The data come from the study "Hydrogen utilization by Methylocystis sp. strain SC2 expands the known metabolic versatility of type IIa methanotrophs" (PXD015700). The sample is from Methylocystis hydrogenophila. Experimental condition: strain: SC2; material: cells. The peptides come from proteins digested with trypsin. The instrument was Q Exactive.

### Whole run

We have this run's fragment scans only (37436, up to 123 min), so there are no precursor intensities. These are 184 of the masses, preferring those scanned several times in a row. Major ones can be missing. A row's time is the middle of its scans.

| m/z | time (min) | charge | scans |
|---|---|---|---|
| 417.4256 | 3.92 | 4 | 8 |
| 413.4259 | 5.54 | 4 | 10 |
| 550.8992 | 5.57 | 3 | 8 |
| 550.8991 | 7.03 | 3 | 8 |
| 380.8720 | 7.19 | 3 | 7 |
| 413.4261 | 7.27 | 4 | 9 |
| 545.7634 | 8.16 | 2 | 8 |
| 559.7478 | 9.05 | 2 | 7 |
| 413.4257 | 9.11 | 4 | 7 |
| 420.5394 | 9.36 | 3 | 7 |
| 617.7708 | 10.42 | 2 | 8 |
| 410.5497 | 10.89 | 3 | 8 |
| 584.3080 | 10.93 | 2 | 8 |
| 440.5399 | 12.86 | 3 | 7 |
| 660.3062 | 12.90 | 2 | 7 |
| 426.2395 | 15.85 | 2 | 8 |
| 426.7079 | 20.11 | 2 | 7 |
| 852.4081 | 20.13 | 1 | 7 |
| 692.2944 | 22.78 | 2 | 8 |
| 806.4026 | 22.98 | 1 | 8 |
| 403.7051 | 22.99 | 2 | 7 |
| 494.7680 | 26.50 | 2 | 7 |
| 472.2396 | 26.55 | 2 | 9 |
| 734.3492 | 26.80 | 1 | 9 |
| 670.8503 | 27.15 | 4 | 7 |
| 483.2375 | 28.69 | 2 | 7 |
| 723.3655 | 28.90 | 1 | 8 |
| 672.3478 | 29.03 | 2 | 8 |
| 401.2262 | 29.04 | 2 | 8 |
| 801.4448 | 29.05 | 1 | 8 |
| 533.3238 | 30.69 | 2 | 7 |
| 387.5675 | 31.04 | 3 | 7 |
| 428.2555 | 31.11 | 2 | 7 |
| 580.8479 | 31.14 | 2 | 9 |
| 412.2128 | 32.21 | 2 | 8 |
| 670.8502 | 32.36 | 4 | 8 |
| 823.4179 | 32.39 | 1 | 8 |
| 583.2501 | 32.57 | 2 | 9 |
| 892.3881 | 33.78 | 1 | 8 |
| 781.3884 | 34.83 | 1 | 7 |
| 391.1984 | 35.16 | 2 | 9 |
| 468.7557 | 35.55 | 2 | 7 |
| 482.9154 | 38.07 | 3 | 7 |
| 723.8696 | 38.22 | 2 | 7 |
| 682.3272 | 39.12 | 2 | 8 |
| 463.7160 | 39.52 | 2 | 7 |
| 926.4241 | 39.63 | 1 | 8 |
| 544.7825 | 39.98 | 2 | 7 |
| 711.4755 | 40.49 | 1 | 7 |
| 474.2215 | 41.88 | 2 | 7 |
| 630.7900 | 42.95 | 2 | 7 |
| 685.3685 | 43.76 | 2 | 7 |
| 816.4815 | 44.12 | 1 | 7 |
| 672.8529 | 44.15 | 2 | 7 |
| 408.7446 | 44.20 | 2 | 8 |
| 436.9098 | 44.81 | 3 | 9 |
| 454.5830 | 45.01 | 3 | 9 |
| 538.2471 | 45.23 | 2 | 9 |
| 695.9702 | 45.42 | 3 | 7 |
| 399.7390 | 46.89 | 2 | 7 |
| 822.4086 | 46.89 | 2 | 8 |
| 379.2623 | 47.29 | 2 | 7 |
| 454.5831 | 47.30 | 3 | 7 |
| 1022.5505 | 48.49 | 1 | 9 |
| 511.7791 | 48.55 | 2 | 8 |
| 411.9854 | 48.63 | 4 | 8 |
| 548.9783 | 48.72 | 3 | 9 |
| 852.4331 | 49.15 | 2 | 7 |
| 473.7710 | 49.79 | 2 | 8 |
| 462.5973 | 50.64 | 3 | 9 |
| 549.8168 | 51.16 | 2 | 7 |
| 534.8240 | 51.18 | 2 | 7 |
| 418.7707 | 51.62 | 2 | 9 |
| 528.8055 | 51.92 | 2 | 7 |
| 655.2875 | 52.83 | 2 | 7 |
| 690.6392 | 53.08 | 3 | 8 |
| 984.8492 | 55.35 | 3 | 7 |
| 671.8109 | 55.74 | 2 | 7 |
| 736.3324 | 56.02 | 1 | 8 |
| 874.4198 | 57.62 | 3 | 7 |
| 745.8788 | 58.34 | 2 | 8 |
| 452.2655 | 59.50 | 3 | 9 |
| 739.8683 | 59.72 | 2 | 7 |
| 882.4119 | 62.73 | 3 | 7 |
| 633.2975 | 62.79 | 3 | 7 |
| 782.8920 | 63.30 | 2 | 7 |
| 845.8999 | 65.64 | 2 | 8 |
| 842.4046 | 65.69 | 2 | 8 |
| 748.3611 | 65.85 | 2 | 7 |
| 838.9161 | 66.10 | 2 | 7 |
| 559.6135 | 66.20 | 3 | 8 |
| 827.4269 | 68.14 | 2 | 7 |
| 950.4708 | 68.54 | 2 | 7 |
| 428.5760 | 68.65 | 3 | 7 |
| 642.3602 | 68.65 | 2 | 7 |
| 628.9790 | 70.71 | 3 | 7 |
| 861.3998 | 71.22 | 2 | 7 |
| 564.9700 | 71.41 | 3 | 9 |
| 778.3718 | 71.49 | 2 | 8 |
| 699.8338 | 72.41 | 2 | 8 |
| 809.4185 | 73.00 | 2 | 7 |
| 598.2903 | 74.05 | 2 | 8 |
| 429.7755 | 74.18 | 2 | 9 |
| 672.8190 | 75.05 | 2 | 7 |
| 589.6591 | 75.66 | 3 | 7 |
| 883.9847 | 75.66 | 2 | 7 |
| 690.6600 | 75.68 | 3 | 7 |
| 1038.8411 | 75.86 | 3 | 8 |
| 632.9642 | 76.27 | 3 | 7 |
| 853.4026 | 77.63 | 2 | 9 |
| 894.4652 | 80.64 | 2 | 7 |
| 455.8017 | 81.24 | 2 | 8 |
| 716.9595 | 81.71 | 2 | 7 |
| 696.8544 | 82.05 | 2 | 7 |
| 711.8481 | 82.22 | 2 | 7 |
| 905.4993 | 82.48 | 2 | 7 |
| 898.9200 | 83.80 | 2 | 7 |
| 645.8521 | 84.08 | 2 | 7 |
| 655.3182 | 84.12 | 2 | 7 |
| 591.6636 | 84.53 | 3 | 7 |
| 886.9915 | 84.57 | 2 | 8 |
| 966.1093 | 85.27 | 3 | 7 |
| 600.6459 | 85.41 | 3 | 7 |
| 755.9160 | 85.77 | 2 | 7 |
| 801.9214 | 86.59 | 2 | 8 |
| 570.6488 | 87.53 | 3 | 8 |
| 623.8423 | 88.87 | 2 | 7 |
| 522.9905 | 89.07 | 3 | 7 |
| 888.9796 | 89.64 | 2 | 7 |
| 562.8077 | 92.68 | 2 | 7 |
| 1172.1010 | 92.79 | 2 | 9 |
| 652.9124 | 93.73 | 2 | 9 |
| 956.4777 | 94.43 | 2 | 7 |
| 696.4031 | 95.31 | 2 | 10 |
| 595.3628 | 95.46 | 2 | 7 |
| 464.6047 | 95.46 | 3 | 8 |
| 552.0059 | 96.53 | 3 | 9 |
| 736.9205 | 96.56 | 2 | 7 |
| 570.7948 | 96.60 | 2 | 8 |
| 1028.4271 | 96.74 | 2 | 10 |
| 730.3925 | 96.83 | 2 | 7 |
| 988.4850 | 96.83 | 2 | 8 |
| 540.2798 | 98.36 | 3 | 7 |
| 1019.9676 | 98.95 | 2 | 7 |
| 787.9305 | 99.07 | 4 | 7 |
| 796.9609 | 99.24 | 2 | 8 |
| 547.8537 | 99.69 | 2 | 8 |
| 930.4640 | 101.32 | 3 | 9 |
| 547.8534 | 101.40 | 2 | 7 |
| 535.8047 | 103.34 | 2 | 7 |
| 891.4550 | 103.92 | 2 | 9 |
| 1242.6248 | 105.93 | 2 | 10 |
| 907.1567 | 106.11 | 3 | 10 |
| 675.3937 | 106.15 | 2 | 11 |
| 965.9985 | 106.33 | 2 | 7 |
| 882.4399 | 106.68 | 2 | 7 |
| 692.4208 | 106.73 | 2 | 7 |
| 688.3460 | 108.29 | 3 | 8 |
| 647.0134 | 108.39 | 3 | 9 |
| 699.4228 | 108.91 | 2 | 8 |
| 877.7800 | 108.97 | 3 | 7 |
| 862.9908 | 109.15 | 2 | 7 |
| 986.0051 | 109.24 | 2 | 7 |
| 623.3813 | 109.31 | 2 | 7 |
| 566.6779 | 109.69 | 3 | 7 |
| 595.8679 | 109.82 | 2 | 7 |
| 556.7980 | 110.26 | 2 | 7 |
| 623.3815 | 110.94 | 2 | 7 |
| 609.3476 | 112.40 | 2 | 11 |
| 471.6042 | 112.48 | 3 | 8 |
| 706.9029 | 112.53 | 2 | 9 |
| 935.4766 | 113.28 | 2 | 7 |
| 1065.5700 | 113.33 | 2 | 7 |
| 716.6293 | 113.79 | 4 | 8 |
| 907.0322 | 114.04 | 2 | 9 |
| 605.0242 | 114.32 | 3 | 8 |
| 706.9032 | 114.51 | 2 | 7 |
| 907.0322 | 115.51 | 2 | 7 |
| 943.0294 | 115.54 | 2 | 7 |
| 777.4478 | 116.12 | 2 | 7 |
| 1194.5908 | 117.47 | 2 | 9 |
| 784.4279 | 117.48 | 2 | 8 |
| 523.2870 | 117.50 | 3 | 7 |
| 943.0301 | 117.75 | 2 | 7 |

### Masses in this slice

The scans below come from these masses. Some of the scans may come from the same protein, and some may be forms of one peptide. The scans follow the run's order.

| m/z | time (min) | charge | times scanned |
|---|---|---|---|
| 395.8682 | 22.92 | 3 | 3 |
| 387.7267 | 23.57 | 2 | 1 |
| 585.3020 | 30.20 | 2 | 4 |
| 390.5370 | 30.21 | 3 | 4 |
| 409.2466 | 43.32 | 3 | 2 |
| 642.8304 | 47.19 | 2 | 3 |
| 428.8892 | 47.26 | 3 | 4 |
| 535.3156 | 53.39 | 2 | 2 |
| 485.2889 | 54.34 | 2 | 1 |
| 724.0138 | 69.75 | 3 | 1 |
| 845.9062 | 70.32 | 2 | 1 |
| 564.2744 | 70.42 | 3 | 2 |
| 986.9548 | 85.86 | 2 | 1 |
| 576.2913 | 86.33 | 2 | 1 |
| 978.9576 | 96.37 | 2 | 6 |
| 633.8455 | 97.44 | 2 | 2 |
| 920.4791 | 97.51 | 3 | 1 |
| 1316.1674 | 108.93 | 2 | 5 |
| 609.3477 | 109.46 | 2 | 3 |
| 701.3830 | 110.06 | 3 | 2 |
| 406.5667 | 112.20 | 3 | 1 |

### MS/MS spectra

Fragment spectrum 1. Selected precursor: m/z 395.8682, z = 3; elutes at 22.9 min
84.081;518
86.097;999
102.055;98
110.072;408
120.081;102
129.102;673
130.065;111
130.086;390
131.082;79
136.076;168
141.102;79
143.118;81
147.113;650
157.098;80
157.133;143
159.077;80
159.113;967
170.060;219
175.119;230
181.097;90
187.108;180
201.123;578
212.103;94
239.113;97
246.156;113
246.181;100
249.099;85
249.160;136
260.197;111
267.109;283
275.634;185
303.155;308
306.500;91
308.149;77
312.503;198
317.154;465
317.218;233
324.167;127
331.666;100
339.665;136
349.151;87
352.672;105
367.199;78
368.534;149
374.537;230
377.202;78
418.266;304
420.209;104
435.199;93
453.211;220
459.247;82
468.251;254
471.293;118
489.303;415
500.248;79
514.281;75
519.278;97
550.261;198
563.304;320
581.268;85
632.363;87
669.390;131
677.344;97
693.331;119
Matched peaks: 147.113 = y1 +K, 260.197 = y2 +L, 317.218 = y3 +G, 159.113 = y3²⁺, 418.266 = y4 +T, 489.303 = y5 +A, 367.199 = y7²⁺ +PM(+15.99), 500.248 = y9²⁺ +HE, 187.108 = b2 +SV, 324.167 = b3 +H, 453.211 = b4 +E, 550.261 = b5 +P, 275.634 = b5²⁺, 349.151 = b6²⁺ +M(+15.99), 435.199 = b8²⁺ +AT, 129.102 = y1-H2O, 130.086 = y1-NH3, 201.123 = y4-NH3²⁺, 471.293 = y5-H2O, 669.390 = y7-CH4SO, 468.251 = y9-CH4SO²⁺, 374.537 = precursor-CH4SO³⁺, 131.082 = internal-TG-CO, 159.077 = internal-TG, 239.113 = internal-HE-CO, 249.099 = internal-HE-H2O, 267.109 = internal-HE, 84.081 = Imm-K-NH3, 86.097 = Imm-L/I, 102.055 = Imm-E, 110.072 = Imm-H
Likeliest peptide: SVHEPM(+15.99)ATGLK
Chance of being right: 0.99
Close rivals: none
Source protein: ATP synthase subunit alpha (atpA, A0A3G8M7C4, Methylocystis rosea)

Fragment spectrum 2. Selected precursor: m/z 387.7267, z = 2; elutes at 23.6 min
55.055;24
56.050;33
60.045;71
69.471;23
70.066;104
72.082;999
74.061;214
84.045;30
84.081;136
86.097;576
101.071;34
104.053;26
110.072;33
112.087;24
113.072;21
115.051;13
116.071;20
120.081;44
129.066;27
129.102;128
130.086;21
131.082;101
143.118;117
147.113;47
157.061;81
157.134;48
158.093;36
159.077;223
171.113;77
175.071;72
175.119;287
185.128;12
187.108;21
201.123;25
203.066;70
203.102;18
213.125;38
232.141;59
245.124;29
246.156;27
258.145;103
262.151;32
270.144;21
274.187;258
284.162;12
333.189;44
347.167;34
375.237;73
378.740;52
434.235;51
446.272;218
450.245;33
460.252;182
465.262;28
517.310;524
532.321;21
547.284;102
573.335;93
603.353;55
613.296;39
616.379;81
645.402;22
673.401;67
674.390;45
Matched peaks: 175.119 = y1 +R, 262.151 = y2 +S, 375.237 = y3 +I, 446.272 = y4 +A, 517.310 = y5 +A, 616.379 = y6 +V, 673.401 = y7 +G, 159.077 = b2 +TG, 258.145 = b3 +V, 158.093 = y1-NH3, 245.124 = y2-NH3, 74.061 = a1, 131.082 = a2, 143.118 = internal-VA-CO, 157.134 = internal-AI-CO, 171.113 = internal-VA, 185.128 = internal-AI, 201.123 = internal-IS, 60.045 = Imm-S, 72.082 = Imm-V, 86.097 = Imm-L/I, 112.087 = Imm-R-NH3
Likeliest peptide: TGVAAISR
Chance of being right: 0.99
Close rivals: none
Source protein: Acetolactate synthase small subunit (ilvN, A0ABX6EHZ5, Methylocystis rosea)

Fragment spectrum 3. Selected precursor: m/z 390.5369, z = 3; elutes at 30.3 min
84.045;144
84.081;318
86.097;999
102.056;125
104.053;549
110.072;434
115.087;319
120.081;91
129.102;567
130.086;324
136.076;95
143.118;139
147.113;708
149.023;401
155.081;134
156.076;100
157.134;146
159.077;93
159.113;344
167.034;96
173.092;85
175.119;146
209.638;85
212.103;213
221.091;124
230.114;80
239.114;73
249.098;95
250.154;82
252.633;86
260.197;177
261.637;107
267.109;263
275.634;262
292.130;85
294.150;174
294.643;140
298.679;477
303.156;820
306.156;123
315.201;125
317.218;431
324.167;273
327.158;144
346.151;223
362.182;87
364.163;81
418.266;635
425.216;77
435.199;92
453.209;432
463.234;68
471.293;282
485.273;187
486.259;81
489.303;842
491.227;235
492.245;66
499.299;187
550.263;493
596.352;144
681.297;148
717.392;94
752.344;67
Compared with scan 1, this peptide measures about 15.99 Da lighter. Recurring here: scan 1's b5, b5²⁺, y1, y2, y3, y3²⁺, y4 and y5.
Matched peaks: 147.113 = y1 +K, 260.197 = y2 +L, 317.218 = y3 +G, 159.113 = y3²⁺, 418.266 = y4 +T, 209.638 = y4²⁺, 489.303 = y5 +A, 717.392 = y7 +PM, 324.167 = b3 +SVH, 453.209 = b4 +E, 550.263 = b5 +P, 275.634 = b5²⁺, 681.297 = b6 +M, 752.344 = b7 +A, 129.102 = y1-H2O, 130.086 = y1-NH3, 471.293 = y5-H2O, 306.156 = b3-H2O, 435.199 = b4-H2O, 425.216 = a4, 155.081 = internal-AT-H2O, 159.077 = internal-TG, 173.092 = internal-AT, 212.103 = internal-ATG-H2O, 230.114 = internal-ATG, 239.114 = internal-HE-CO, 249.098 = internal-HE-H2O, 267.109 = internal-HE, 346.151 = internal-HEP-H2O, 364.163 = internal-HEP, 84.045 = Imm-E-H2O, 84.081 = Imm-K-NH3, 86.097 = Imm-L/I, 102.056 = Imm-E, 104.053 = Imm-M, 110.072 = Imm-H
Likeliest peptide: SVHEPMATGLK
Chance of being right: 0.99
Close rivals: none
Source protein: ATP synthase subunit alpha (atpA, A0A3G8M7C4, Methylocystis rosea)

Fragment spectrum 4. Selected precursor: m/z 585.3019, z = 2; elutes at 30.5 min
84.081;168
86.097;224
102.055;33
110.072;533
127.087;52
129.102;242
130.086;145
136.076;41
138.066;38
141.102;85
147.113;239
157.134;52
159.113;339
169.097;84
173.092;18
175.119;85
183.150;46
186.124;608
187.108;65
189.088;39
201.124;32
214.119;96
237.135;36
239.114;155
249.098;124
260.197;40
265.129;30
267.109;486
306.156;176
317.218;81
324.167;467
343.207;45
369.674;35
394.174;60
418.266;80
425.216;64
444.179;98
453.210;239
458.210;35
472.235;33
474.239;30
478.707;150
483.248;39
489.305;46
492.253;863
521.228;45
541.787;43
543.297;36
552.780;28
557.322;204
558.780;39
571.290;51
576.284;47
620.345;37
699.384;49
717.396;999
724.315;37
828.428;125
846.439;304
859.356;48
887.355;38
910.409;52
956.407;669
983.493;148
Same neutral mass as scan 3, at another charge and at about the same time. Recurring here: scan 3's b3, b4, y1, y2, y3, y4, y5 and y7.
Matched peaks: 147.113 = y1 +K, 260.197 = y2 +L, 317.218 = y3 +G, 418.266 = y4 +T, 489.305 = y5 +A, 620.345 = y6 +M, 717.396 = y7 +P, 846.439 = y8 +E, 983.493 = y9 +H, 492.253 = y9²⁺, 541.787 = y10²⁺ +V, 187.108 = b2 +SV, 324.167 = b3 +H, 453.210 = b4 +E, 910.409 = b9, 129.102 = y1-H2O, 130.086 = y1-NH3, 699.384 = y7-H2O, 828.428 = y8-H2O, 483.248 = y9-H2O²⁺, 169.097 = b2-H2O, 306.156 = b3-H2O, 159.113 = a2, 425.216 = a4, 173.092 = internal-AT, 237.135 = internal-VH, 239.114 = internal-HE-CO, 249.098 = internal-HE-H2O, 267.109 = internal-HE, 458.210 = internal-PMATG, 571.290 = internal-PMATGL, 84.081 = Imm-K-NH3, 86.097 = Imm-L/I, 102.055 = Imm-E, 110.072 = Imm-H
Likeliest peptide: SVHEPMATGLK
Chance of being right: 0.99
Close rivals: none
Source protein: ATP synthase subunit alpha (atpA, A0A3G8M7C4, Methylocystis rosea)

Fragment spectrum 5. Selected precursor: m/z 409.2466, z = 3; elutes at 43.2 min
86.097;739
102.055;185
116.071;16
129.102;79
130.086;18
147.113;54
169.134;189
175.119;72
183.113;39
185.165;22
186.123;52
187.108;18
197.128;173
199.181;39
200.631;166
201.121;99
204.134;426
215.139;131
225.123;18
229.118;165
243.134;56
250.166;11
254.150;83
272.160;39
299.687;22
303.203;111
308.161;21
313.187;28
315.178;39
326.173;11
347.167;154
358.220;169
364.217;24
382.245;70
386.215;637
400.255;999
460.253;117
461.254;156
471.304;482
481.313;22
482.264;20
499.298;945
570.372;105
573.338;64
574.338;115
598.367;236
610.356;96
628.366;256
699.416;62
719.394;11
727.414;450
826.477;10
Matched peaks: 147.113 = y1 +K, 204.134 = y2 +G, 303.203 = y3 +V, 400.255 = y4 +P, 200.631 = y4²⁺, 250.166 = y5²⁺ +V, 628.366 = y6 +E, 364.217 = y7²⁺ +V, 315.178 = b3 +RTG, 386.215 = b4 +A, 499.298 = b5 +I, 598.367 = b6 +V, 299.687 = b6²⁺, 727.414 = b7 +E, 826.477 = b8 +V, 129.102 = y1-H2O, 130.086 = y1-NH3, 186.123 = y2-H2O, 187.108 = y2-NH3, 382.245 = y4-H2O, 610.356 = y6-H2O, 358.220 = a4, 471.304 = a5, 570.372 = a6, 699.416 = a7, 169.134 = internal-VP-CO, 197.128 = internal-VP, 201.121 = internal-VE-CO, 229.118 = internal-VE, 254.150 = internal-PVG, 308.161 = internal-EVP-H2O, 326.173 = internal-EVP, 86.097 = Imm-L/I, 102.055 = Imm-E
Likeliest peptide: RTGAIVEVPVGK
Chance of being right: 0.99
Close rivals: none
Source protein: ATP synthase subunit alpha (atpA, A0A3G8M7C4, Methylocystis rosea)

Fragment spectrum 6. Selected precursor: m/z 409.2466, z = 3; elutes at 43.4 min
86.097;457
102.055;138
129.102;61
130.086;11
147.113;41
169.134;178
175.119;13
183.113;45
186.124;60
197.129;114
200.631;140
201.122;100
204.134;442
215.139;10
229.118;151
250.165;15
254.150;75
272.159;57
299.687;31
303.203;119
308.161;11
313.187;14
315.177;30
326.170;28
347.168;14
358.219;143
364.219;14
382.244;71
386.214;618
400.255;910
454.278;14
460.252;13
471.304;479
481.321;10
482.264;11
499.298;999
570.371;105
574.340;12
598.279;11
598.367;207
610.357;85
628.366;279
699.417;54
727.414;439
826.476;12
Same precursor as scan 5 and at about the same time. Recurring here: scan 5's y1, y2, y3, y4, y4²⁺, y5²⁺, y6 and y7²⁺.
Matched peaks: 147.113 = y1 +K, 204.134 = y2 +G, 303.203 = y3 +V, 400.255 = y4 +P, 200.631 = y4²⁺, 250.165 = y5²⁺ +V, 628.366 = y6 +E, 364.219 = y7²⁺ +V, 315.177 = b3 +RTG, 386.214 = b4 +A, 499.298 = b5 +I, 598.367 = b6 +V, 299.687 = b6²⁺, 727.414 = b7 +E, 826.476 = b8 +V, 129.102 = y1-H2O, 130.086 = y1-NH3, 186.124 = y2-H2O, 382.244 = y4-H2O, 610.357 = y6-H2O, 358.219 = a4, 471.304 = a5, 570.371 = a6, 699.417 = a7, 169.134 = internal-VP-CO, 197.129 = internal-VP, 201.122 = internal-VE-CO, 229.118 = internal-VE, 254.150 = internal-PVG, 308.161 = internal-EVP-H2O, 326.170 = internal-EVP, 86.097 = Imm-L/I, 102.055 = Imm-E
Likeliest peptide: RTGAIVEVPVGK
Chance of being right: 0.99
Close rivals: none
Source protein: ATP synthase subunit alpha (atpA, A0A3G8M7C4, Methylocystis rosea)

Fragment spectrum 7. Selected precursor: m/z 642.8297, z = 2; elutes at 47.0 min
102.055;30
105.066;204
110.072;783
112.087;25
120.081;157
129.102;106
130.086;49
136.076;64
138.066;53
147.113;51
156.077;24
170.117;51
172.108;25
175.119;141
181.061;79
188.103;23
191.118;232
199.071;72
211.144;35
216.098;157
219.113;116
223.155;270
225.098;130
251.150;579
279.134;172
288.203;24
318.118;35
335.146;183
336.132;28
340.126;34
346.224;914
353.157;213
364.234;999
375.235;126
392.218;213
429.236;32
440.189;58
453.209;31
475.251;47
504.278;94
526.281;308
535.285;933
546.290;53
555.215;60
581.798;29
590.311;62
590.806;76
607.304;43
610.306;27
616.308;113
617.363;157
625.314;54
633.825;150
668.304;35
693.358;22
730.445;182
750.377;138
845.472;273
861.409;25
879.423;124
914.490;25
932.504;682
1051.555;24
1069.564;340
Matched peaks: 175.119 = y1 +R, 288.203 = y2 +I, 375.235 = y3 +S, 504.278 = y4 +E, 617.363 = y5 +L, 730.445 = y6 +I, 845.472 = y7 +D, 932.504 = y8 +S, 1069.564 = y9 +H, 535.285 = y9²⁺, 216.098 = b2 +SQ, 353.157 = b3 +H, 440.189 = b4 +S, 555.215 = b5 +D, 668.304 = b6 +I, 914.490 = y8-H2O, 1051.555 = y9-H2O, 526.281 = y9-H2O²⁺, 590.311 = y10-H2O²⁺, 590.806 = y10-NH3²⁺, 199.071 = b2-NH3, 335.146 = b3-H2O, 336.132 = b3-NH3, 188.103 = a2, 633.825 = precursor-H2O²⁺, 225.098 = internal-HS, 340.126 = internal-HSD, 429.236 = internal-SDIL, 453.209 = internal-HSDI, 102.055 = Imm-E, 110.072 = Imm-H, 112.087 = Imm-R-NH3
Likeliest peptide: SQHSDILESIR
Chance of being right: 0.99
Close rivals: none
Source protein: ATP synthase subunit alpha (atpA, A0A3G8M7C4, Methylocystis rosea)

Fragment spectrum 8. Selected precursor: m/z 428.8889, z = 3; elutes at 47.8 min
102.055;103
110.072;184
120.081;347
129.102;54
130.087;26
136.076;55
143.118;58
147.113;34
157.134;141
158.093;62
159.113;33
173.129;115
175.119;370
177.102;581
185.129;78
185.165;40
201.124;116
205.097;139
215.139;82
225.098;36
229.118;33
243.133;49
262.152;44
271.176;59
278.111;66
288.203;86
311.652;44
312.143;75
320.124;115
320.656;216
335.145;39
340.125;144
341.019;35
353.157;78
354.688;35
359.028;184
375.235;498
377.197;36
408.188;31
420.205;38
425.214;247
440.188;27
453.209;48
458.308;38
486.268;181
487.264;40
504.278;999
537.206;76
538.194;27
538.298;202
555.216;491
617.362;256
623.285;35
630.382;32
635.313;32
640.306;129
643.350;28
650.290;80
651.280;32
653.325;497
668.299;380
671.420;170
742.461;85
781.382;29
The same neutral mass as scan 7, in a different charge state. Recurring here: that scan's b4, b5, b6, y1, y2, y3, y4 and y5.
Matched peaks: 175.119 = y1 +R, 288.203 = y2 +I, 375.235 = y3 +S, 504.278 = y4 +E, 617.362 = y5 +L, 353.157 = b3 +SQH, 440.188 = b4 +S, 555.216 = b5 +D, 278.111 = b5²⁺, 668.299 = b6 +I, 781.382 = b7 +L, 158.093 = y1-NH3, 271.176 = y2-NH3, 486.268 = y4-H2O, 335.145 = b3-H2O, 537.206 = b5-H2O, 538.194 = b5-NH3, 650.290 = b6-H2O, 640.306 = a6, 173.129 = internal-SI-CO, 201.124 = internal-SI, 215.139 = internal-LE-CO, 225.098 = internal-HS, 229.118 = internal-DI, 243.133 = internal-LE, 340.125 = internal-HSD, 453.209 = internal-HSDI, 102.055 = Imm-E, 110.072 = Imm-H
Likeliest peptide: SQHSDILESIR
Chance of being right: 0.99
Close rivals: none
Source protein: ATP synthase subunit alpha (atpA, A0A3G8M7C4, Methylocystis rosea)

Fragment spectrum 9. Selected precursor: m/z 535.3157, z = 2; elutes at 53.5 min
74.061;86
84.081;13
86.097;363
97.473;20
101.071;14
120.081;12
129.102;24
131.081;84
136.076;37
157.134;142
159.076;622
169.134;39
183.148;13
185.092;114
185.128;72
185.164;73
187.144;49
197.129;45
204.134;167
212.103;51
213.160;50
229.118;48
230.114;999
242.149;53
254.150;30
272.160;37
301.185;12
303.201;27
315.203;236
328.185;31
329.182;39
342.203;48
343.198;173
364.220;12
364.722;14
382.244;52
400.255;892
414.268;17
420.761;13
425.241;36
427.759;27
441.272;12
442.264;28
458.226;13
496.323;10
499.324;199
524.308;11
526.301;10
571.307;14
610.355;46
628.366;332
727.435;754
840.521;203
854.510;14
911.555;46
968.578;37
Against scan 5, this peptide measures about 156.10 Da lighter. Shared peaks include scan 5's y2, y3, y4, y6 and y7²⁺. Moved by the same mass: scan 5's b3 to 159.076 (b2 here), b4 to 230.114 (b3 here), b5 to 343.198 (b4 here), b6 to 442.264 (b5 here), b7 to 571.307 (b6 here).
Matched peaks: 204.134 = y2 +GK, 303.201 = y3 +V, 400.255 = y4 +P, 499.324 = y5 +V, 628.366 = y6 +E, 727.435 = y7 +V, 364.220 = y7²⁺, 840.521 = y8 +I, 420.761 = y8²⁺, 911.555 = y9 +A, 968.578 = y10 +G, 159.076 = b2 +TG, 230.114 = b3 +A, 343.198 = b4 +I, 442.264 = b5 +V, 571.307 = b6 +E, 129.102 = y1-H2O, 382.244 = y4-H2O, 610.355 = y6-H2O, 212.103 = b3-H2O, 74.061 = a1, 131.081 = a2, 315.203 = a4, 414.268 = a5, 157.134 = internal-AI-CO, 169.134 = internal-VP-CO, 185.128 = internal-AI, 185.164 = internal-IV-CO, 197.129 = internal-VP, 213.160 = internal-IV, 229.118 = internal-VE, 242.149 = internal-GAI, 254.150 = internal-PVG, 328.185 = internal-VEV, 342.203 = internal-IVE, 425.241 = internal-VEVP, 441.272 = internal-IVEV, 84.081 = Imm-K-NH3, 86.097 = Imm-L/I
Likeliest peptide: TGAIVEVPVGK
Chance of being right: 0.99
Close rivals: none
Source protein: ATP synthase subunit alpha (atpA, A0A3G8M7C4, Methylocystis rosea)

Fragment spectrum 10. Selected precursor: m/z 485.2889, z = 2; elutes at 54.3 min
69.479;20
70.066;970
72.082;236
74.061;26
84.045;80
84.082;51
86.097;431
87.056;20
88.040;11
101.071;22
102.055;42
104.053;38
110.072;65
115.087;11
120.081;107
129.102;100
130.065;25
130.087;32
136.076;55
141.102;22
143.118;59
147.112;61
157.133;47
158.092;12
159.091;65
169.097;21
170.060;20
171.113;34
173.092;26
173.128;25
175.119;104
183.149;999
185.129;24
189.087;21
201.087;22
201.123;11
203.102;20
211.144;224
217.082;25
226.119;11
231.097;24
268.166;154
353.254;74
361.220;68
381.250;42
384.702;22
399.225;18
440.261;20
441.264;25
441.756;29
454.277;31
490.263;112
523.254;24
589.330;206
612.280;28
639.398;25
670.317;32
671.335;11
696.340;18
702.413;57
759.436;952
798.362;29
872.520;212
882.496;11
Matched peaks: 175.119 = y1 +R, 361.220 = y3 +VS, 490.263 = y4 +E, 589.330 = y5 +V, 702.413 = y6 +L, 759.436 = y7 +G, 872.520 = y8 +I, 211.144 = b2 +PI, 268.166 = b3 +G, 381.250 = b4 +L, 158.092 = y1-NH3, 183.149 = a2, 353.254 = a4, 143.118 = internal-IG-CO, 171.113 = internal-IG, 399.225 = internal-GLVE, 70.066 = Imm-P, 72.082 = Imm-V, 84.045 = Imm-E-H2O, 86.097 = Imm-L/I, 102.055 = Imm-E
Likeliest peptide: PIGLVEVSR
Chance of being right: 0.99
Close rivals: none
Source protein: Acetolactate synthase small subunit (ilvN, A0ABX6EHZ5, Methylocystis rosea)

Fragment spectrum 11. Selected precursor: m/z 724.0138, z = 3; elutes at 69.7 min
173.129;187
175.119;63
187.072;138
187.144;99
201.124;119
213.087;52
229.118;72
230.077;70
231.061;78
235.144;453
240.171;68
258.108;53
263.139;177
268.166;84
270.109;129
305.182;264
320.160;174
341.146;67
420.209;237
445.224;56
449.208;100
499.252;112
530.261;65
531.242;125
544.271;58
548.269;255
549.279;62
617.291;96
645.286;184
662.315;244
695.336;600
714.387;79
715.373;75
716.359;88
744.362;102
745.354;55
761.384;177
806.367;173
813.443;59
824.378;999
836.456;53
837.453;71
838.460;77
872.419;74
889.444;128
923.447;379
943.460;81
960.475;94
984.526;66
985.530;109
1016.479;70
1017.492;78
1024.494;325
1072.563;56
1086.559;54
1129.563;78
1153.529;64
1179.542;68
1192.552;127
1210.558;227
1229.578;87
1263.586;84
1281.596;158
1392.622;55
Matched peaks: 305.182 = y3 +GTK, 420.209 = y4 +D, 695.336 = y6 +FQ, 824.378 = y7 +E, 923.447 = y8 +V, 1024.494 = y9 +T, 1153.529 = y10 +E, 1210.558 = y11 +G, 1281.596 = y12 +A, 263.139 = b2 +VY, 320.160 = b3 +G, 548.269 = b5 +LD, 662.315 = b6 +N, 761.384 = b7 +V, 889.444 = b8 +Q, 960.475 = b9 +A, 1017.492 = b10 +G, 531.242 = y5-NH3, 806.367 = y7-H2O, 1192.552 = y11-H2O, 1263.586 = y12-H2O, 1392.622 = y13-NH3, 530.261 = b5-H2O, 645.286 = b6-NH3, 744.362 = b7-NH3, 872.419 = b8-NH3, 943.460 = b9-NH3, 1229.578 = b12-H2O, 235.144 = a2, 173.129 = internal-TV-CO, 187.072 = internal-GE, 201.124 = internal-TV, 229.118 = internal-LD, 230.077 = internal-DN, 258.108 = internal-AGE
Likeliest peptide: VYGLDNVQAGETVEFQDGTK
Chance of being right: 0.99
Close rivals: none
Source protein: ATP synthase subunit alpha (atpA, A0A3G8M7C4, Methylocystis rosea)

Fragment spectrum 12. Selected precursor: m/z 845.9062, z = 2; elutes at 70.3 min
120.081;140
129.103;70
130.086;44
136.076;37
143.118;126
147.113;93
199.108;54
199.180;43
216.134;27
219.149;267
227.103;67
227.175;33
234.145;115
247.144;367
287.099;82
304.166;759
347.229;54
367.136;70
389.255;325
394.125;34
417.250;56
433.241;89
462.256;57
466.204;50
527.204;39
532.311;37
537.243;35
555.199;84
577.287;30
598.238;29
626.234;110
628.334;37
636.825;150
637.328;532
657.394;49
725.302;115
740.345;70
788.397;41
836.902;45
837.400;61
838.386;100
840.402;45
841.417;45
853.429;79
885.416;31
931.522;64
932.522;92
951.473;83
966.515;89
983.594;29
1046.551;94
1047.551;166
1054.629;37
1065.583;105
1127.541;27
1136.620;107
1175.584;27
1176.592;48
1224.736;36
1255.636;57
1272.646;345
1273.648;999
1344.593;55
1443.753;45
Matched peaks: 147.113 = y1 +K, 234.145 = y2 +S, 347.229 = y3 +L, 462.256 = y4 +D, 577.287 = y5 +D, 740.345 = y6 +Y, 853.429 = y7 +I, 966.515 = y8 +I, 1065.583 = y9 +V, 1136.620 = y10 +A, 788.397 = y14²⁺, 287.099 = b3 +DNG, 555.199 = b5 +MH, 626.234 = b6 +A, 725.302 = b7 +V, 838.386 = b8 +I, 951.473 = b9 +I, 1344.593 = b12 +YDD, 129.103 = y1-H2O, 130.086 = y1-NH3, 216.134 = y2-H2O, 628.334 = y11-H2O²⁺, 527.204 = a5, 598.238 = a6, 836.902 = precursor-H2O²⁺, 837.400 = precursor-NH3²⁺, 394.125 = internal-YDD, 136.076 = Imm-Y
Likeliest peptide: DNGMHAVIIYDDLSK
Chance of being right: 0.99
Close rivals: none
Source protein: ATP synthase subunit alpha (atpA, A0A3G8M7C4, Methylocystis rosea)

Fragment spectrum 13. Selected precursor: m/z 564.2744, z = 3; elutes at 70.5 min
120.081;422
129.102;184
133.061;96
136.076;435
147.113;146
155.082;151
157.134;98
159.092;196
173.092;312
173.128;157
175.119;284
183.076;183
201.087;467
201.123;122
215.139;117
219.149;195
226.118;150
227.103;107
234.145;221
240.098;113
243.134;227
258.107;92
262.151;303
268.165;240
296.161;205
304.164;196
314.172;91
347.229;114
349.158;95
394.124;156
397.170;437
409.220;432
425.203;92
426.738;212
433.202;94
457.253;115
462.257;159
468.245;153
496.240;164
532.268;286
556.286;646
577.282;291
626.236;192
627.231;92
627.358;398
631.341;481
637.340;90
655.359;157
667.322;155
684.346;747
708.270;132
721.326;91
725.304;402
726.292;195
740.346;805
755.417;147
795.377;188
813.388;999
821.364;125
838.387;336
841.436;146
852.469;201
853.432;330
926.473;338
Same neutral mass as scan 12, at another charge and at about the same time. Recurring here: scan 12's b8, y1, y2, y3, y4, y5, y6 and y7.
Matched peaks: 147.113 = y1 +K, 234.145 = y2 +S, 347.229 = y3 +L, 462.257 = y4 +D, 577.282 = y5 +D, 740.346 = y6 +Y, 853.432 = y7 +I, 637.340 = y11²⁺, 626.236 = b6, 725.304 = b7 +V, 838.387 = b8 +I, 129.102 = y1-H2O, 821.364 = b8-NH3, 394.124 = internal-YDD, 136.076 = Imm-Y
Likeliest peptide: DNGMHAVIIYDDLSK
Chance of being right: 0.99
Close rivals: none
Source protein: ATP synthase subunit alpha (atpA, A0A3G8M7C4, Methylocystis rosea)
Probable co-eluting peptide: IHVFSAWPQAVANPR [z=3] - 175.119 = y1, 457.253 = y4, 627.358 = y6, 655.359 = b6, 755.417 = y7, 841.436 = b7, 852.469 = y8

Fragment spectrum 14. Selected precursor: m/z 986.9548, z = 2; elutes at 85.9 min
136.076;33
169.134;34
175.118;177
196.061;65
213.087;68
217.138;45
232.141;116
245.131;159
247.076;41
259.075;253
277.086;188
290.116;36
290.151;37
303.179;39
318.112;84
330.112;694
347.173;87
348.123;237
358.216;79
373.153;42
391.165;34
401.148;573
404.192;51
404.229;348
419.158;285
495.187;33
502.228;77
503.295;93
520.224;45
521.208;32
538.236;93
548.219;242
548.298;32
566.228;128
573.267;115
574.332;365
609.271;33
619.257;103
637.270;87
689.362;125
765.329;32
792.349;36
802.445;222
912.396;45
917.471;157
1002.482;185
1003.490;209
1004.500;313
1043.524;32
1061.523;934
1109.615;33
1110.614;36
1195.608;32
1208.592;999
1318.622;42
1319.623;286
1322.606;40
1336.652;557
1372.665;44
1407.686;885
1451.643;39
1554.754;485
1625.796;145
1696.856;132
Matched peaks: 175.118 = y1 +R, 303.179 = y2 +Q, 404.229 = y3 +T, 503.295 = y4 +V, 574.332 = y5 +A, 689.362 = y6 +D, 802.445 = y7 +L, 917.471 = y8 +D, 1004.500 = y9 +S, 1061.523 = y10 +G, 1208.592 = y11 +F, 1336.652 = y12 +Q, 1407.686 = y13 +A, 1554.754 = y14 +F, 1625.796 = y15 +A, 277.086 = b2 +EM(+15.99), 348.123 = b3 +A, 419.158 = b4 +A, 566.228 = b5 +F, 637.270 = b6 +A, 765.329 = b7 +Q, 912.396 = b8 +F, 1043.524 = y10-H2O, 1319.623 = y12-NH3, 213.087 = b2-CH4SO, 259.075 = b2-H2O, 330.112 = b3-H2O, 401.148 = b4-H2O, 502.228 = b5-CH4SO, 548.219 = b5-H2O, 573.267 = b6-CH4SO, 619.257 = b6-H2O, 391.165 = a4, 538.236 = a5, 609.271 = a6, 290.116 = internal-M(+15.99)AA, 290.151 = internal-AAF, 347.173 = internal-FAQ, 404.192 = internal-AQFG
Likeliest peptide: EM(+15.99)AAFAQFGSDLDAVTQR
Chance of being right: 0.99
Close rivals: none
Source protein: ATP synthase subunit alpha (atpA, A0A3G8M7C4, Methylocystis rosea)

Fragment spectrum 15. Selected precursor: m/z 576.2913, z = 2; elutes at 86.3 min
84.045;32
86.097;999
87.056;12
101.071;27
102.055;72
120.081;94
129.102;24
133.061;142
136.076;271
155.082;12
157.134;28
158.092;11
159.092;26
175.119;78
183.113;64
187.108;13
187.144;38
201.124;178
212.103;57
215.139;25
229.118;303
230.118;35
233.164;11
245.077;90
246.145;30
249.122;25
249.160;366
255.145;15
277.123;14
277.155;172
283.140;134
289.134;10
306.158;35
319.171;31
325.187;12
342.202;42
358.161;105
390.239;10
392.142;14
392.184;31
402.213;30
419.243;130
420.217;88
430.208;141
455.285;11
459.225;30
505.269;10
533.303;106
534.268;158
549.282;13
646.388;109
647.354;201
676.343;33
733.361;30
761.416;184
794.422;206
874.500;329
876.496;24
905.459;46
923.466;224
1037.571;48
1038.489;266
Matched peaks: 175.119 = y1 +R, 306.158 = y2 +M, 419.243 = y3 +L, 534.268 = y4 +D, 647.354 = y5 +I, 794.422 = y6 +F, 923.466 = y7 +E, 1038.489 = y8 +D, 229.118 = b2 +ID, 358.161 = b3 +E, 158.092 = y1-NH3, 289.134 = y2-NH3, 402.213 = y3-NH3, 905.459 = y7-H2O, 201.124 = a2, 245.077 = internal-DE, 342.202 = internal-IDL, 392.142 = internal-DEF, 84.045 = Imm-E-H2O, 86.097 = Imm-L/I, 102.055 = Imm-E, 120.081 = Imm-F
Likeliest peptide: IDEFIDLMR
Chance of being right: 0.99
Close rivals: none
Source protein: Acetolactate synthase small subunit (ilvN, A0ABX6EHZ5, Methylocystis rosea)

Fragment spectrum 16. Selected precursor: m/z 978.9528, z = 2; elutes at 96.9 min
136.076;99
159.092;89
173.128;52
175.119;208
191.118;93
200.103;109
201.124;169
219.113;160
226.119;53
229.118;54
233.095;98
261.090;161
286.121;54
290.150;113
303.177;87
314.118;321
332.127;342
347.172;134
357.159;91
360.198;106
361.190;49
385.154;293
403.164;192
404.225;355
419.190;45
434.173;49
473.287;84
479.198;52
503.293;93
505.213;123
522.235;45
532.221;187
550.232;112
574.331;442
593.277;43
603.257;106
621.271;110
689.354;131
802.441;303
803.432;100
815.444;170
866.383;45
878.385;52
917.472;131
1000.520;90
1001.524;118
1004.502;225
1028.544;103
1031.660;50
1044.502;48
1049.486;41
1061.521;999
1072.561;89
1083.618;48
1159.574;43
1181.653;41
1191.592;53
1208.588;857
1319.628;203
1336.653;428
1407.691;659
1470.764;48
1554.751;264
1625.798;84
Relative to scan 14, the neutral mass is about 16.00 Da lighter. The peaks in common include scan 14's y8, y9, y10, y11, y12, y13, y14 and y15. Moved by the same mass: scan 14's b3 to 332.127, b4 to 403.164, b5 to 550.232, b6 to 621.271.
Matched peaks: 175.119 = y1 +R, 303.177 = y2 +Q, 404.225 = y3 +T, 503.293 = y4 +V, 574.331 = y5 +A, 689.354 = y6 +D, 802.441 = y7 +L, 917.472 = y8 +D, 1004.502 = y9 +S, 1061.521 = y10 +G, 1208.588 = y11 +F, 1336.653 = y12 +Q, 1407.691 = y13 +A, 1554.751 = y14 +F, 1625.798 = y15 +A, 261.090 = b2 +EM, 332.127 = b3 +A, 403.164 = b4 +A, 550.232 = b5 +F, 621.271 = b6 +A, 1044.502 = y10-NH3, 1319.628 = y12-NH3, 314.118 = b3-H2O, 385.154 = b4-H2O, 532.221 = b5-H2O, 603.257 = b6-H2O, 878.385 = b8-H2O, 233.095 = a2, 522.235 = a5, 593.277 = a6, 173.128 = internal-VT-CO, 191.118 = internal-AF-CO, 200.103 = internal-AQ, 201.124 = internal-VT, 219.113 = internal-AF, 229.118 = internal-DL, 290.150 = internal-AAF, 347.172 = internal-FAQ
Likeliest peptide: EMAAFAQFGSDLDAVTQR
Chance of being right: 0.90
Close rivals: none
Source protein: ATP synthase subunit alpha (atpA, A0A3G8M7C4, Methylocystis rosea)

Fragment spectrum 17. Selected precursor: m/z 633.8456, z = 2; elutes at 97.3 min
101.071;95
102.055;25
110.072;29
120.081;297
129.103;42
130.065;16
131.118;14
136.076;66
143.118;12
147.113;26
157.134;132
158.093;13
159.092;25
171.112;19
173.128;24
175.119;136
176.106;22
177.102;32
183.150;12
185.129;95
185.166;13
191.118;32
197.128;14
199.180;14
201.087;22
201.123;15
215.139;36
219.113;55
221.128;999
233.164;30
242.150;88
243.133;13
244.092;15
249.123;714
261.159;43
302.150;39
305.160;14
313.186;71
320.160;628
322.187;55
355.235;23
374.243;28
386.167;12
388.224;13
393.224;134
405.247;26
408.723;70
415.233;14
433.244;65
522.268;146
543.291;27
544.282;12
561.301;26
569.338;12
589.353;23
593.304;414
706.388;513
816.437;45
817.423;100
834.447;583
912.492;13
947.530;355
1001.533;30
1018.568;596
Matched peaks: 175.119 = y1 +R, 322.187 = y2 +F, 393.224 = y3 +A, 522.268 = y4 +E, 593.304 = y5 +A, 706.388 = y6 +L, 834.447 = y7 +Q, 947.530 = y8 +L, 1018.568 = y9 +A, 249.123 = b2 +TF, 320.160 = b3 +A, 433.244 = b4 +L, 561.301 = b5 +Q, 158.093 = y1-NH3, 305.160 = y2-NH3, 816.437 = y7-H2O, 817.423 = y7-NH3, 408.723 = y7-H2O²⁺, 1001.533 = y9-NH3, 302.150 = b3-H2O, 415.233 = b4-H2O, 543.291 = b5-H2O, 544.282 = b5-NH3, 221.128 = a2, 405.247 = a4, 157.134 = internal-AL-CO, 185.129 = internal-AL, 191.118 = internal-FA-CO, 201.087 = internal-AE, 219.113 = internal-FA, 242.150 = internal-LQ, 313.186 = internal-ALQ, 355.235 = internal-LQL, 101.071 = Imm-Q, 102.055 = Imm-E, 120.081 = Imm-F
Likeliest peptide: TFALQLAEAFR
Chance of being right: 0.99
Close rivals: none
Source protein: Acetolactate synthase small subunit (ilvN, A0ABX6EHZ5, Methylocystis rosea)

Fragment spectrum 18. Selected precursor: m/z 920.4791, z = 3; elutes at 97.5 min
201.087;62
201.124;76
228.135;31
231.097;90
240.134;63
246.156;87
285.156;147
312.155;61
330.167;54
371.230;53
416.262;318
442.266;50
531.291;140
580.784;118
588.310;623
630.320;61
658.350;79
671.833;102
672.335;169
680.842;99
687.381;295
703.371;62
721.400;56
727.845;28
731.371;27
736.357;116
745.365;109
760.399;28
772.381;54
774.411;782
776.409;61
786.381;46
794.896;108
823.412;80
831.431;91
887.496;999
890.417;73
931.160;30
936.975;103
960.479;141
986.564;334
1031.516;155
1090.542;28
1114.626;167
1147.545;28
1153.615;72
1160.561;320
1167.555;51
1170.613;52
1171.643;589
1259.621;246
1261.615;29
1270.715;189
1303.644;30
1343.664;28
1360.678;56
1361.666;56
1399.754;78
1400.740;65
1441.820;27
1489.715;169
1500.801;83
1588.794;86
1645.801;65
Matched peaks: 246.156 = y2 +AR, 416.262 = y4 +GI, 531.291 = y5 +D, 588.310 = y6 +G, 687.381 = y7 +V, 774.411 = y8 +S, 887.496 = y9 +L, 986.564 = y10 +V, 1114.626 = y11 +Q, 1171.643 = y12 +G, 1270.715 = y13 +V, 1399.754 = y14 +E, 1500.801 = y15 +T, 371.230 = b3 +KEI, 442.266 = b4 +A, 703.371 = b6 +NF, 760.399 = b7 +G, 831.431 = b8 +A, 960.479 = b9 +E, 1031.516 = b10 +A, 1160.561 = b11 +E, 580.784 = b11²⁺, 1259.621 = b12 +V, 630.320 = b12²⁺, 1360.678 = b13 +T, 680.842 = b13²⁺, 1489.715 = b14 +E, 745.365 = b14²⁺, 1588.794 = b15 +V, 794.896 = b15²⁺, 1645.801 = b16 +G, 823.412 = b16²⁺, 936.975 = b18²⁺ +QV, 240.134 = b2-H2O, 1343.664 = b13-NH3, 671.833 = b13-H2O²⁺, 672.335 = b13-NH3²⁺, 736.357 = b14-H2O²⁺, 786.381 = b15-NH3²⁺, 201.087 = internal-AE, 201.124 = internal-VT, 228.135 = internal-QV, 231.097 = internal-TE, 285.156 = internal-VGQ, 312.155 = internal-EVT-H2O, 330.167 = internal-EVT
Likeliest peptide: KEIANFGAEAEVTEVGQVLSVGDGIAR
Chance of being right: 0.99
Close rivals: none
Source protein: ATP synthase subunit alpha (atpA, A0A3G8M7C4, Methylocystis rosea)

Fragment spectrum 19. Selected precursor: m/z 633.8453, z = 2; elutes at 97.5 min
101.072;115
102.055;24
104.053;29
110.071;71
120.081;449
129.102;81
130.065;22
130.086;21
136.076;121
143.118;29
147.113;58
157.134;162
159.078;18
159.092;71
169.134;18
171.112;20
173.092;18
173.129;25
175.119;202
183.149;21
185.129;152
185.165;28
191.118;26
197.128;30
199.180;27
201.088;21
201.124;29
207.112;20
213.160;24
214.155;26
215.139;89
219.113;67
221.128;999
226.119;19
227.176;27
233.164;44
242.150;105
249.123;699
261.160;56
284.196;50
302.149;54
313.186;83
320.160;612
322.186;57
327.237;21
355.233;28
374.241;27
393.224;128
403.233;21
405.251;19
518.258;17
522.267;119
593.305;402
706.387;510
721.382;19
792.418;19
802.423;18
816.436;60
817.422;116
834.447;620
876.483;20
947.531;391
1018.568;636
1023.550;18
Same precursor as scan 17 and at about the same time. The peaks in common include scan 17's y2, y3, y4, y5, y6, y7, y8 and y9.
Matched peaks: 175.119 = y1 +R, 322.186 = y2 +F, 393.224 = y3 +A, 522.267 = y4 +E, 593.305 = y5 +A, 706.387 = y6 +L, 834.447 = y7 +Q, 947.531 = y8 +L, 1018.568 = y9 +A, 249.123 = b2 +TF, 320.160 = b3 +A, 816.436 = y7-H2O, 817.422 = y7-NH3, 302.149 = b3-H2O, 221.128 = a2, 157.134 = internal-AL-CO, 173.092 = internal-AE-CO, 185.129 = internal-AL, 191.118 = internal-FA-CO, 201.088 = internal-AE, 214.155 = internal-LQ-CO, 219.113 = internal-FA, 242.150 = internal-LQ, 313.186 = internal-ALQ, 355.233 = internal-LQL, 101.072 = Imm-Q, 102.055 = Imm-E, 120.081 = Imm-F
Likeliest peptide: TFALQLAEAFR
Chance of being right: 0.99
Close rivals: none
Source protein: Acetolactate synthase small subunit (ilvN, A0ABX6EHZ5, Methylocystis rosea)

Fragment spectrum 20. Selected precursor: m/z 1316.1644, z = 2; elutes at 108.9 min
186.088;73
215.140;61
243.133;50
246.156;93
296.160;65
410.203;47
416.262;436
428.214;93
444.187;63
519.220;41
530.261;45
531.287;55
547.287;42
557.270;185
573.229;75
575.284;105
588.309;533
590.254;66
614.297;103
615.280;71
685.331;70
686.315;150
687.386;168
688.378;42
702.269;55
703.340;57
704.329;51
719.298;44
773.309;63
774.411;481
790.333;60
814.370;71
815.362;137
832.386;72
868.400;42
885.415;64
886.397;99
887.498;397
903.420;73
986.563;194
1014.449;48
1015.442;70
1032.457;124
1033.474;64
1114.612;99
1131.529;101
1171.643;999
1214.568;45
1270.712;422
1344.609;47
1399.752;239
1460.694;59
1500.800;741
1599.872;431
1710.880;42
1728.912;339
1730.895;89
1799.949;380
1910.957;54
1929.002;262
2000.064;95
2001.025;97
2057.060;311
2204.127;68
Against scan 18, the neutral mass is about 128.10 Da lighter. Shared peaks include that scan's y8, y9, y10, y11, y12, y13, y14 and y15. Moved by the same mass: that scan's b3 to 243.133 (b2 here), b6 to 575.284 (b5 here), b8 to 703.340 (b7 here), b9 to 832.386 (b8 here), b10 to 903.420 (b9 here).
Matched peaks: 246.156 = y2 +AR, 416.262 = y4 +GI, 531.287 = y5 +D, 588.309 = y6 +G, 687.386 = y7 +V, 774.411 = y8 +S, 887.498 = y9 +L, 986.563 = y10 +V, 1114.612 = y11 +Q, 1171.643 = y12 +G, 1270.712 = y13 +V, 1399.752 = y14 +E, 1500.800 = y15 +T, 1599.872 = y16 +V, 1728.912 = y17 +E, 1799.949 = y18 +A, 1929.002 = y19 +E, 2057.060 = y21 +GA, 2204.127 = y22 +F, 243.133 = b2 +EI, 428.214 = b4 +AN, 575.284 = b5 +F, 703.340 = b7 +GA, 832.386 = b8 +E, 903.420 = b9 +A, 1032.457 = b10 +E, 1131.529 = b11 +V, 1460.694 = b14 +TEV, 296.160 = b3-H2O, 410.203 = b4-H2O, 557.270 = b5-H2O, 614.297 = b6-H2O, 615.280 = b6-NH3, 685.331 = b7-H2O, 686.315 = b7-NH3, 814.370 = b8-H2O, 815.362 = b8-NH3, 885.415 = b9-H2O, 886.397 = b9-NH3, 1014.449 = b10-H2O, 1015.442 = b10-NH3, 1214.568 = b12-H2O, 215.140 = a2, 547.287 = a5, 186.088 = internal-AN
Likeliest peptide: EIANFGAEAEVTEVGQVLSVGDGIAR
Chance of being right: 0.99
Close rivals: none
Source protein: ATP synthase subunit alpha (atpA, A0A3G8M7C4, Methylocystis rosea)

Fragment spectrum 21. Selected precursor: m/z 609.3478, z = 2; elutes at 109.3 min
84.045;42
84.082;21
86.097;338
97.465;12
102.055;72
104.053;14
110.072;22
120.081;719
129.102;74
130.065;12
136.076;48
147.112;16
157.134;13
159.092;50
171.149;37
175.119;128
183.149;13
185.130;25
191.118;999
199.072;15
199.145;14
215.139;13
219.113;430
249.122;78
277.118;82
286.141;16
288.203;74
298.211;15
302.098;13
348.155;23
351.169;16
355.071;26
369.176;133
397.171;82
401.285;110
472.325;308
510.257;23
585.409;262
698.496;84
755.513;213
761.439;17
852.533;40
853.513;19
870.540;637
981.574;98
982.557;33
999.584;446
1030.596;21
Matched peaks: 175.119 = y1 +R, 288.203 = y2 +L, 401.285 = y3 +L, 472.325 = y4 +A, 585.409 = y5 +L, 698.496 = y6 +L, 755.513 = y7 +G, 870.540 = y8 +D, 999.584 = y9 +E, 219.113 = b2 +AF, 348.155 = b3 +E, 852.533 = y8-H2O, 853.513 = y8-NH3, 981.574 = y9-H2O, 982.557 = y9-NH3, 191.118 = a2, 157.134 = internal-LA-CO, 185.130 = internal-LA, 249.122 = internal-FE-CO, 277.118 = internal-FE, 286.141 = internal-DGL, 298.211 = internal-LLA, 302.098 = internal-EDG, 84.045 = Imm-E-H2O, 86.097 = Imm-L/I, 102.055 = Imm-E, 120.081 = Imm-F
Likeliest peptide: AFEDGLLALLR
Chance of being right: 0.99
Close rivals: none
Source protein: ATP synthase subunit alpha (atpA, A0A3G8M7C4, Methylocystis rosea)

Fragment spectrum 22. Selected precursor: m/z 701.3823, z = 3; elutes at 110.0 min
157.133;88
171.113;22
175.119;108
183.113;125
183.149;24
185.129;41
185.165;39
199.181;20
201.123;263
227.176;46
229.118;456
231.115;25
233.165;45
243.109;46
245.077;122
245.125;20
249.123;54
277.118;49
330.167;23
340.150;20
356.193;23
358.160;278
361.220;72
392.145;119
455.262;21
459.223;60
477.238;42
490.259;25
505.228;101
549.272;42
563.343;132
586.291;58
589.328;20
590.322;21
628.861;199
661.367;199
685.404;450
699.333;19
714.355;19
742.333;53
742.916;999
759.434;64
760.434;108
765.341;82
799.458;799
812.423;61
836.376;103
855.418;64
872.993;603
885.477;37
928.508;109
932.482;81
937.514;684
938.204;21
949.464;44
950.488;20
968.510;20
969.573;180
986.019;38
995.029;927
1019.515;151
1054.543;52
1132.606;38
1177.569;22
Against scan 15, the neutral mass is about 950.56 Da heavier. Shared peaks include that scan's b2, b3 and y1.
Matched peaks: 175.119 = y1 +R, 361.220 = y3 +VS, 490.259 = y4 +E, 589.328 = y5 +V, 759.434 = y7 +GL, 969.573 = y9 +PI, 563.343 = y10²⁺ +R, 628.861 = y11²⁺ +M, 685.404 = y12²⁺ +L, 742.916 = y13²⁺ +D, 799.458 = y14²⁺ +I, 872.993 = y15²⁺ +F, 937.514 = y16²⁺ +E, 995.029 = y17²⁺ +D, 229.118 = b2 +ID, 358.160 = b3 +E, 505.228 = b4 +F, 245.125 = y2-NH3, 928.508 = y16-H2O²⁺, 986.019 = y17-H2O²⁺, 340.150 = b3-H2O, 201.123 = a2, 330.167 = a3, 171.113 = internal-IG, 245.077 = internal-DE, 249.123 = internal-EF-CO, 277.118 = internal-EF, 392.145 = internal-DEF
Likeliest peptide: IDEFIDLMRPIGLVEVSR
Chance of being right: 0.99
Close rivals: none
Source protein: Acetolactate synthase small subunit (ilvN, A0ABX6EHZ5, Methylocystis rosea)

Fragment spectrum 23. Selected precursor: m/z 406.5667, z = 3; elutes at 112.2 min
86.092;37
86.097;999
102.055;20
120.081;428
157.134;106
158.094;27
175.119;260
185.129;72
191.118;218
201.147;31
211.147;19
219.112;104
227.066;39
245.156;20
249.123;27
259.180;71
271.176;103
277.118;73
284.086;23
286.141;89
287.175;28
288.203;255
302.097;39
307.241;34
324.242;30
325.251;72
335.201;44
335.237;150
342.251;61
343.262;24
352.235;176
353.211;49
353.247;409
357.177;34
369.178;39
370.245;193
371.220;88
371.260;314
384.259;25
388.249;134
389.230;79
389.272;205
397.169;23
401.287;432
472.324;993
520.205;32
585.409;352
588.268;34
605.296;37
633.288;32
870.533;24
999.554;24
The same neutral mass as scan 21, at another charge, but 3 min later. The peaks in common include that scan's b2, y1, y2, y3, y4, y5 and y8.
Matched peaks: 175.119 = y1 +R, 288.203 = y2 +L, 401.287 = y3 +L, 201.147 = y3²⁺, 472.324 = y4 +A, 585.409 = y5 +L, 870.533 = y8 +DGL, 219.112 = b2 +AF, 520.205 = b5 +EDG, 633.288 = b6 +L, 158.094 = y1-NH3, 271.176 = y2-NH3, 384.259 = y3-NH3, 191.118 = a2, 605.296 = a6, 157.134 = internal-LA-CO, 185.129 = internal-LA, 249.123 = internal-FE-CO, 277.118 = internal-FE, 284.086 = internal-EDG-H2O, 286.141 = internal-DGL, 302.097 = internal-EDG, 86.097 = Imm-L/I, 102.055 = Imm-E, 120.081 = Imm-F
Likeliest peptide: AFEDGLLALLR
Chance of being right: 0.99
Close rivals: none
Source protein: ATP synthase subunit alpha (atpA, A0A3G8M7C4, Methylocystis rosea)

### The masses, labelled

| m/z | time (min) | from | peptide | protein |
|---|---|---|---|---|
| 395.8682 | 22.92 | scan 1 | SVHEPM(+15.99)ATGLK | atpA |
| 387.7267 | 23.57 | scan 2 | TGVAAISR | ilvN |
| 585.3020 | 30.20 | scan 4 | SVHEPMATGLK | atpA |
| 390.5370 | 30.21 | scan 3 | SVHEPMATGLK | atpA |
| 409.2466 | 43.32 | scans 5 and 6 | RTGAIVEVPVGK | atpA |
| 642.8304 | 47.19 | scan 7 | SQHSDILESIR | atpA |
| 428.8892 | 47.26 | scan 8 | SQHSDILESIR | atpA |
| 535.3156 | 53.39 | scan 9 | TGAIVEVPVGK | atpA |
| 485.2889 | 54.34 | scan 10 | PIGLVEVSR | ilvN |
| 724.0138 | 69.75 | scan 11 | VYGLDNVQAGETVEFQDGTK | atpA |
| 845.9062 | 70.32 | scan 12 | DNGMHAVIIYDDLSK | atpA |
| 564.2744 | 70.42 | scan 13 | DNGMHAVIIYDDLSK | atpA |
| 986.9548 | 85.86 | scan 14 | EM(+15.99)AAFAQFGSDLDAVTQR | atpA |
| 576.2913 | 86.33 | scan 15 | IDEFIDLMR | ilvN |
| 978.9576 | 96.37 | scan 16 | EMAAFAQFGSDLDAVTQR | atpA |
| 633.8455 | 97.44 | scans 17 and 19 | TFALQLAEAFR | ilvN |
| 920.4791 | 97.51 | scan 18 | KEIANFGAEAEVTEVGQVLSVGDGIAR | atpA |
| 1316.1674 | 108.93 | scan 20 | EIANFGAEAEVTEVGQVLSVGDGIAR | atpA |
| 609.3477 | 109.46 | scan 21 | AFEDGLLALLR | atpA |
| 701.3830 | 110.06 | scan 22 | IDEFIDLMRPIGLVEVSR | ilvN |
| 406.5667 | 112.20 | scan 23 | AFEDGLLALLR | atpA |

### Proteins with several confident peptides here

- Scans 1, 3, 4, 5, 6, 7, 8, 9, 11, 12, 13, 14, 16, 18, 20, 21 and 23: 10 peptides of ATP synthase subunit alpha (atpA, A0A3G8M7C4, Methylocystis rosea). These scans cover residues 14-60, 90-101, 141-151, 259-273, 399-416 and 463-484 of its 509 residues.
- Scans 2, 10, 15, 17, 19 and 22: 5 peptides of Acetolactate synthase small subunit (ilvN, A0ABX6EHZ5, Methylocystis rosea). These scans cover residues 121-131 and 153-178 of its 183 residues.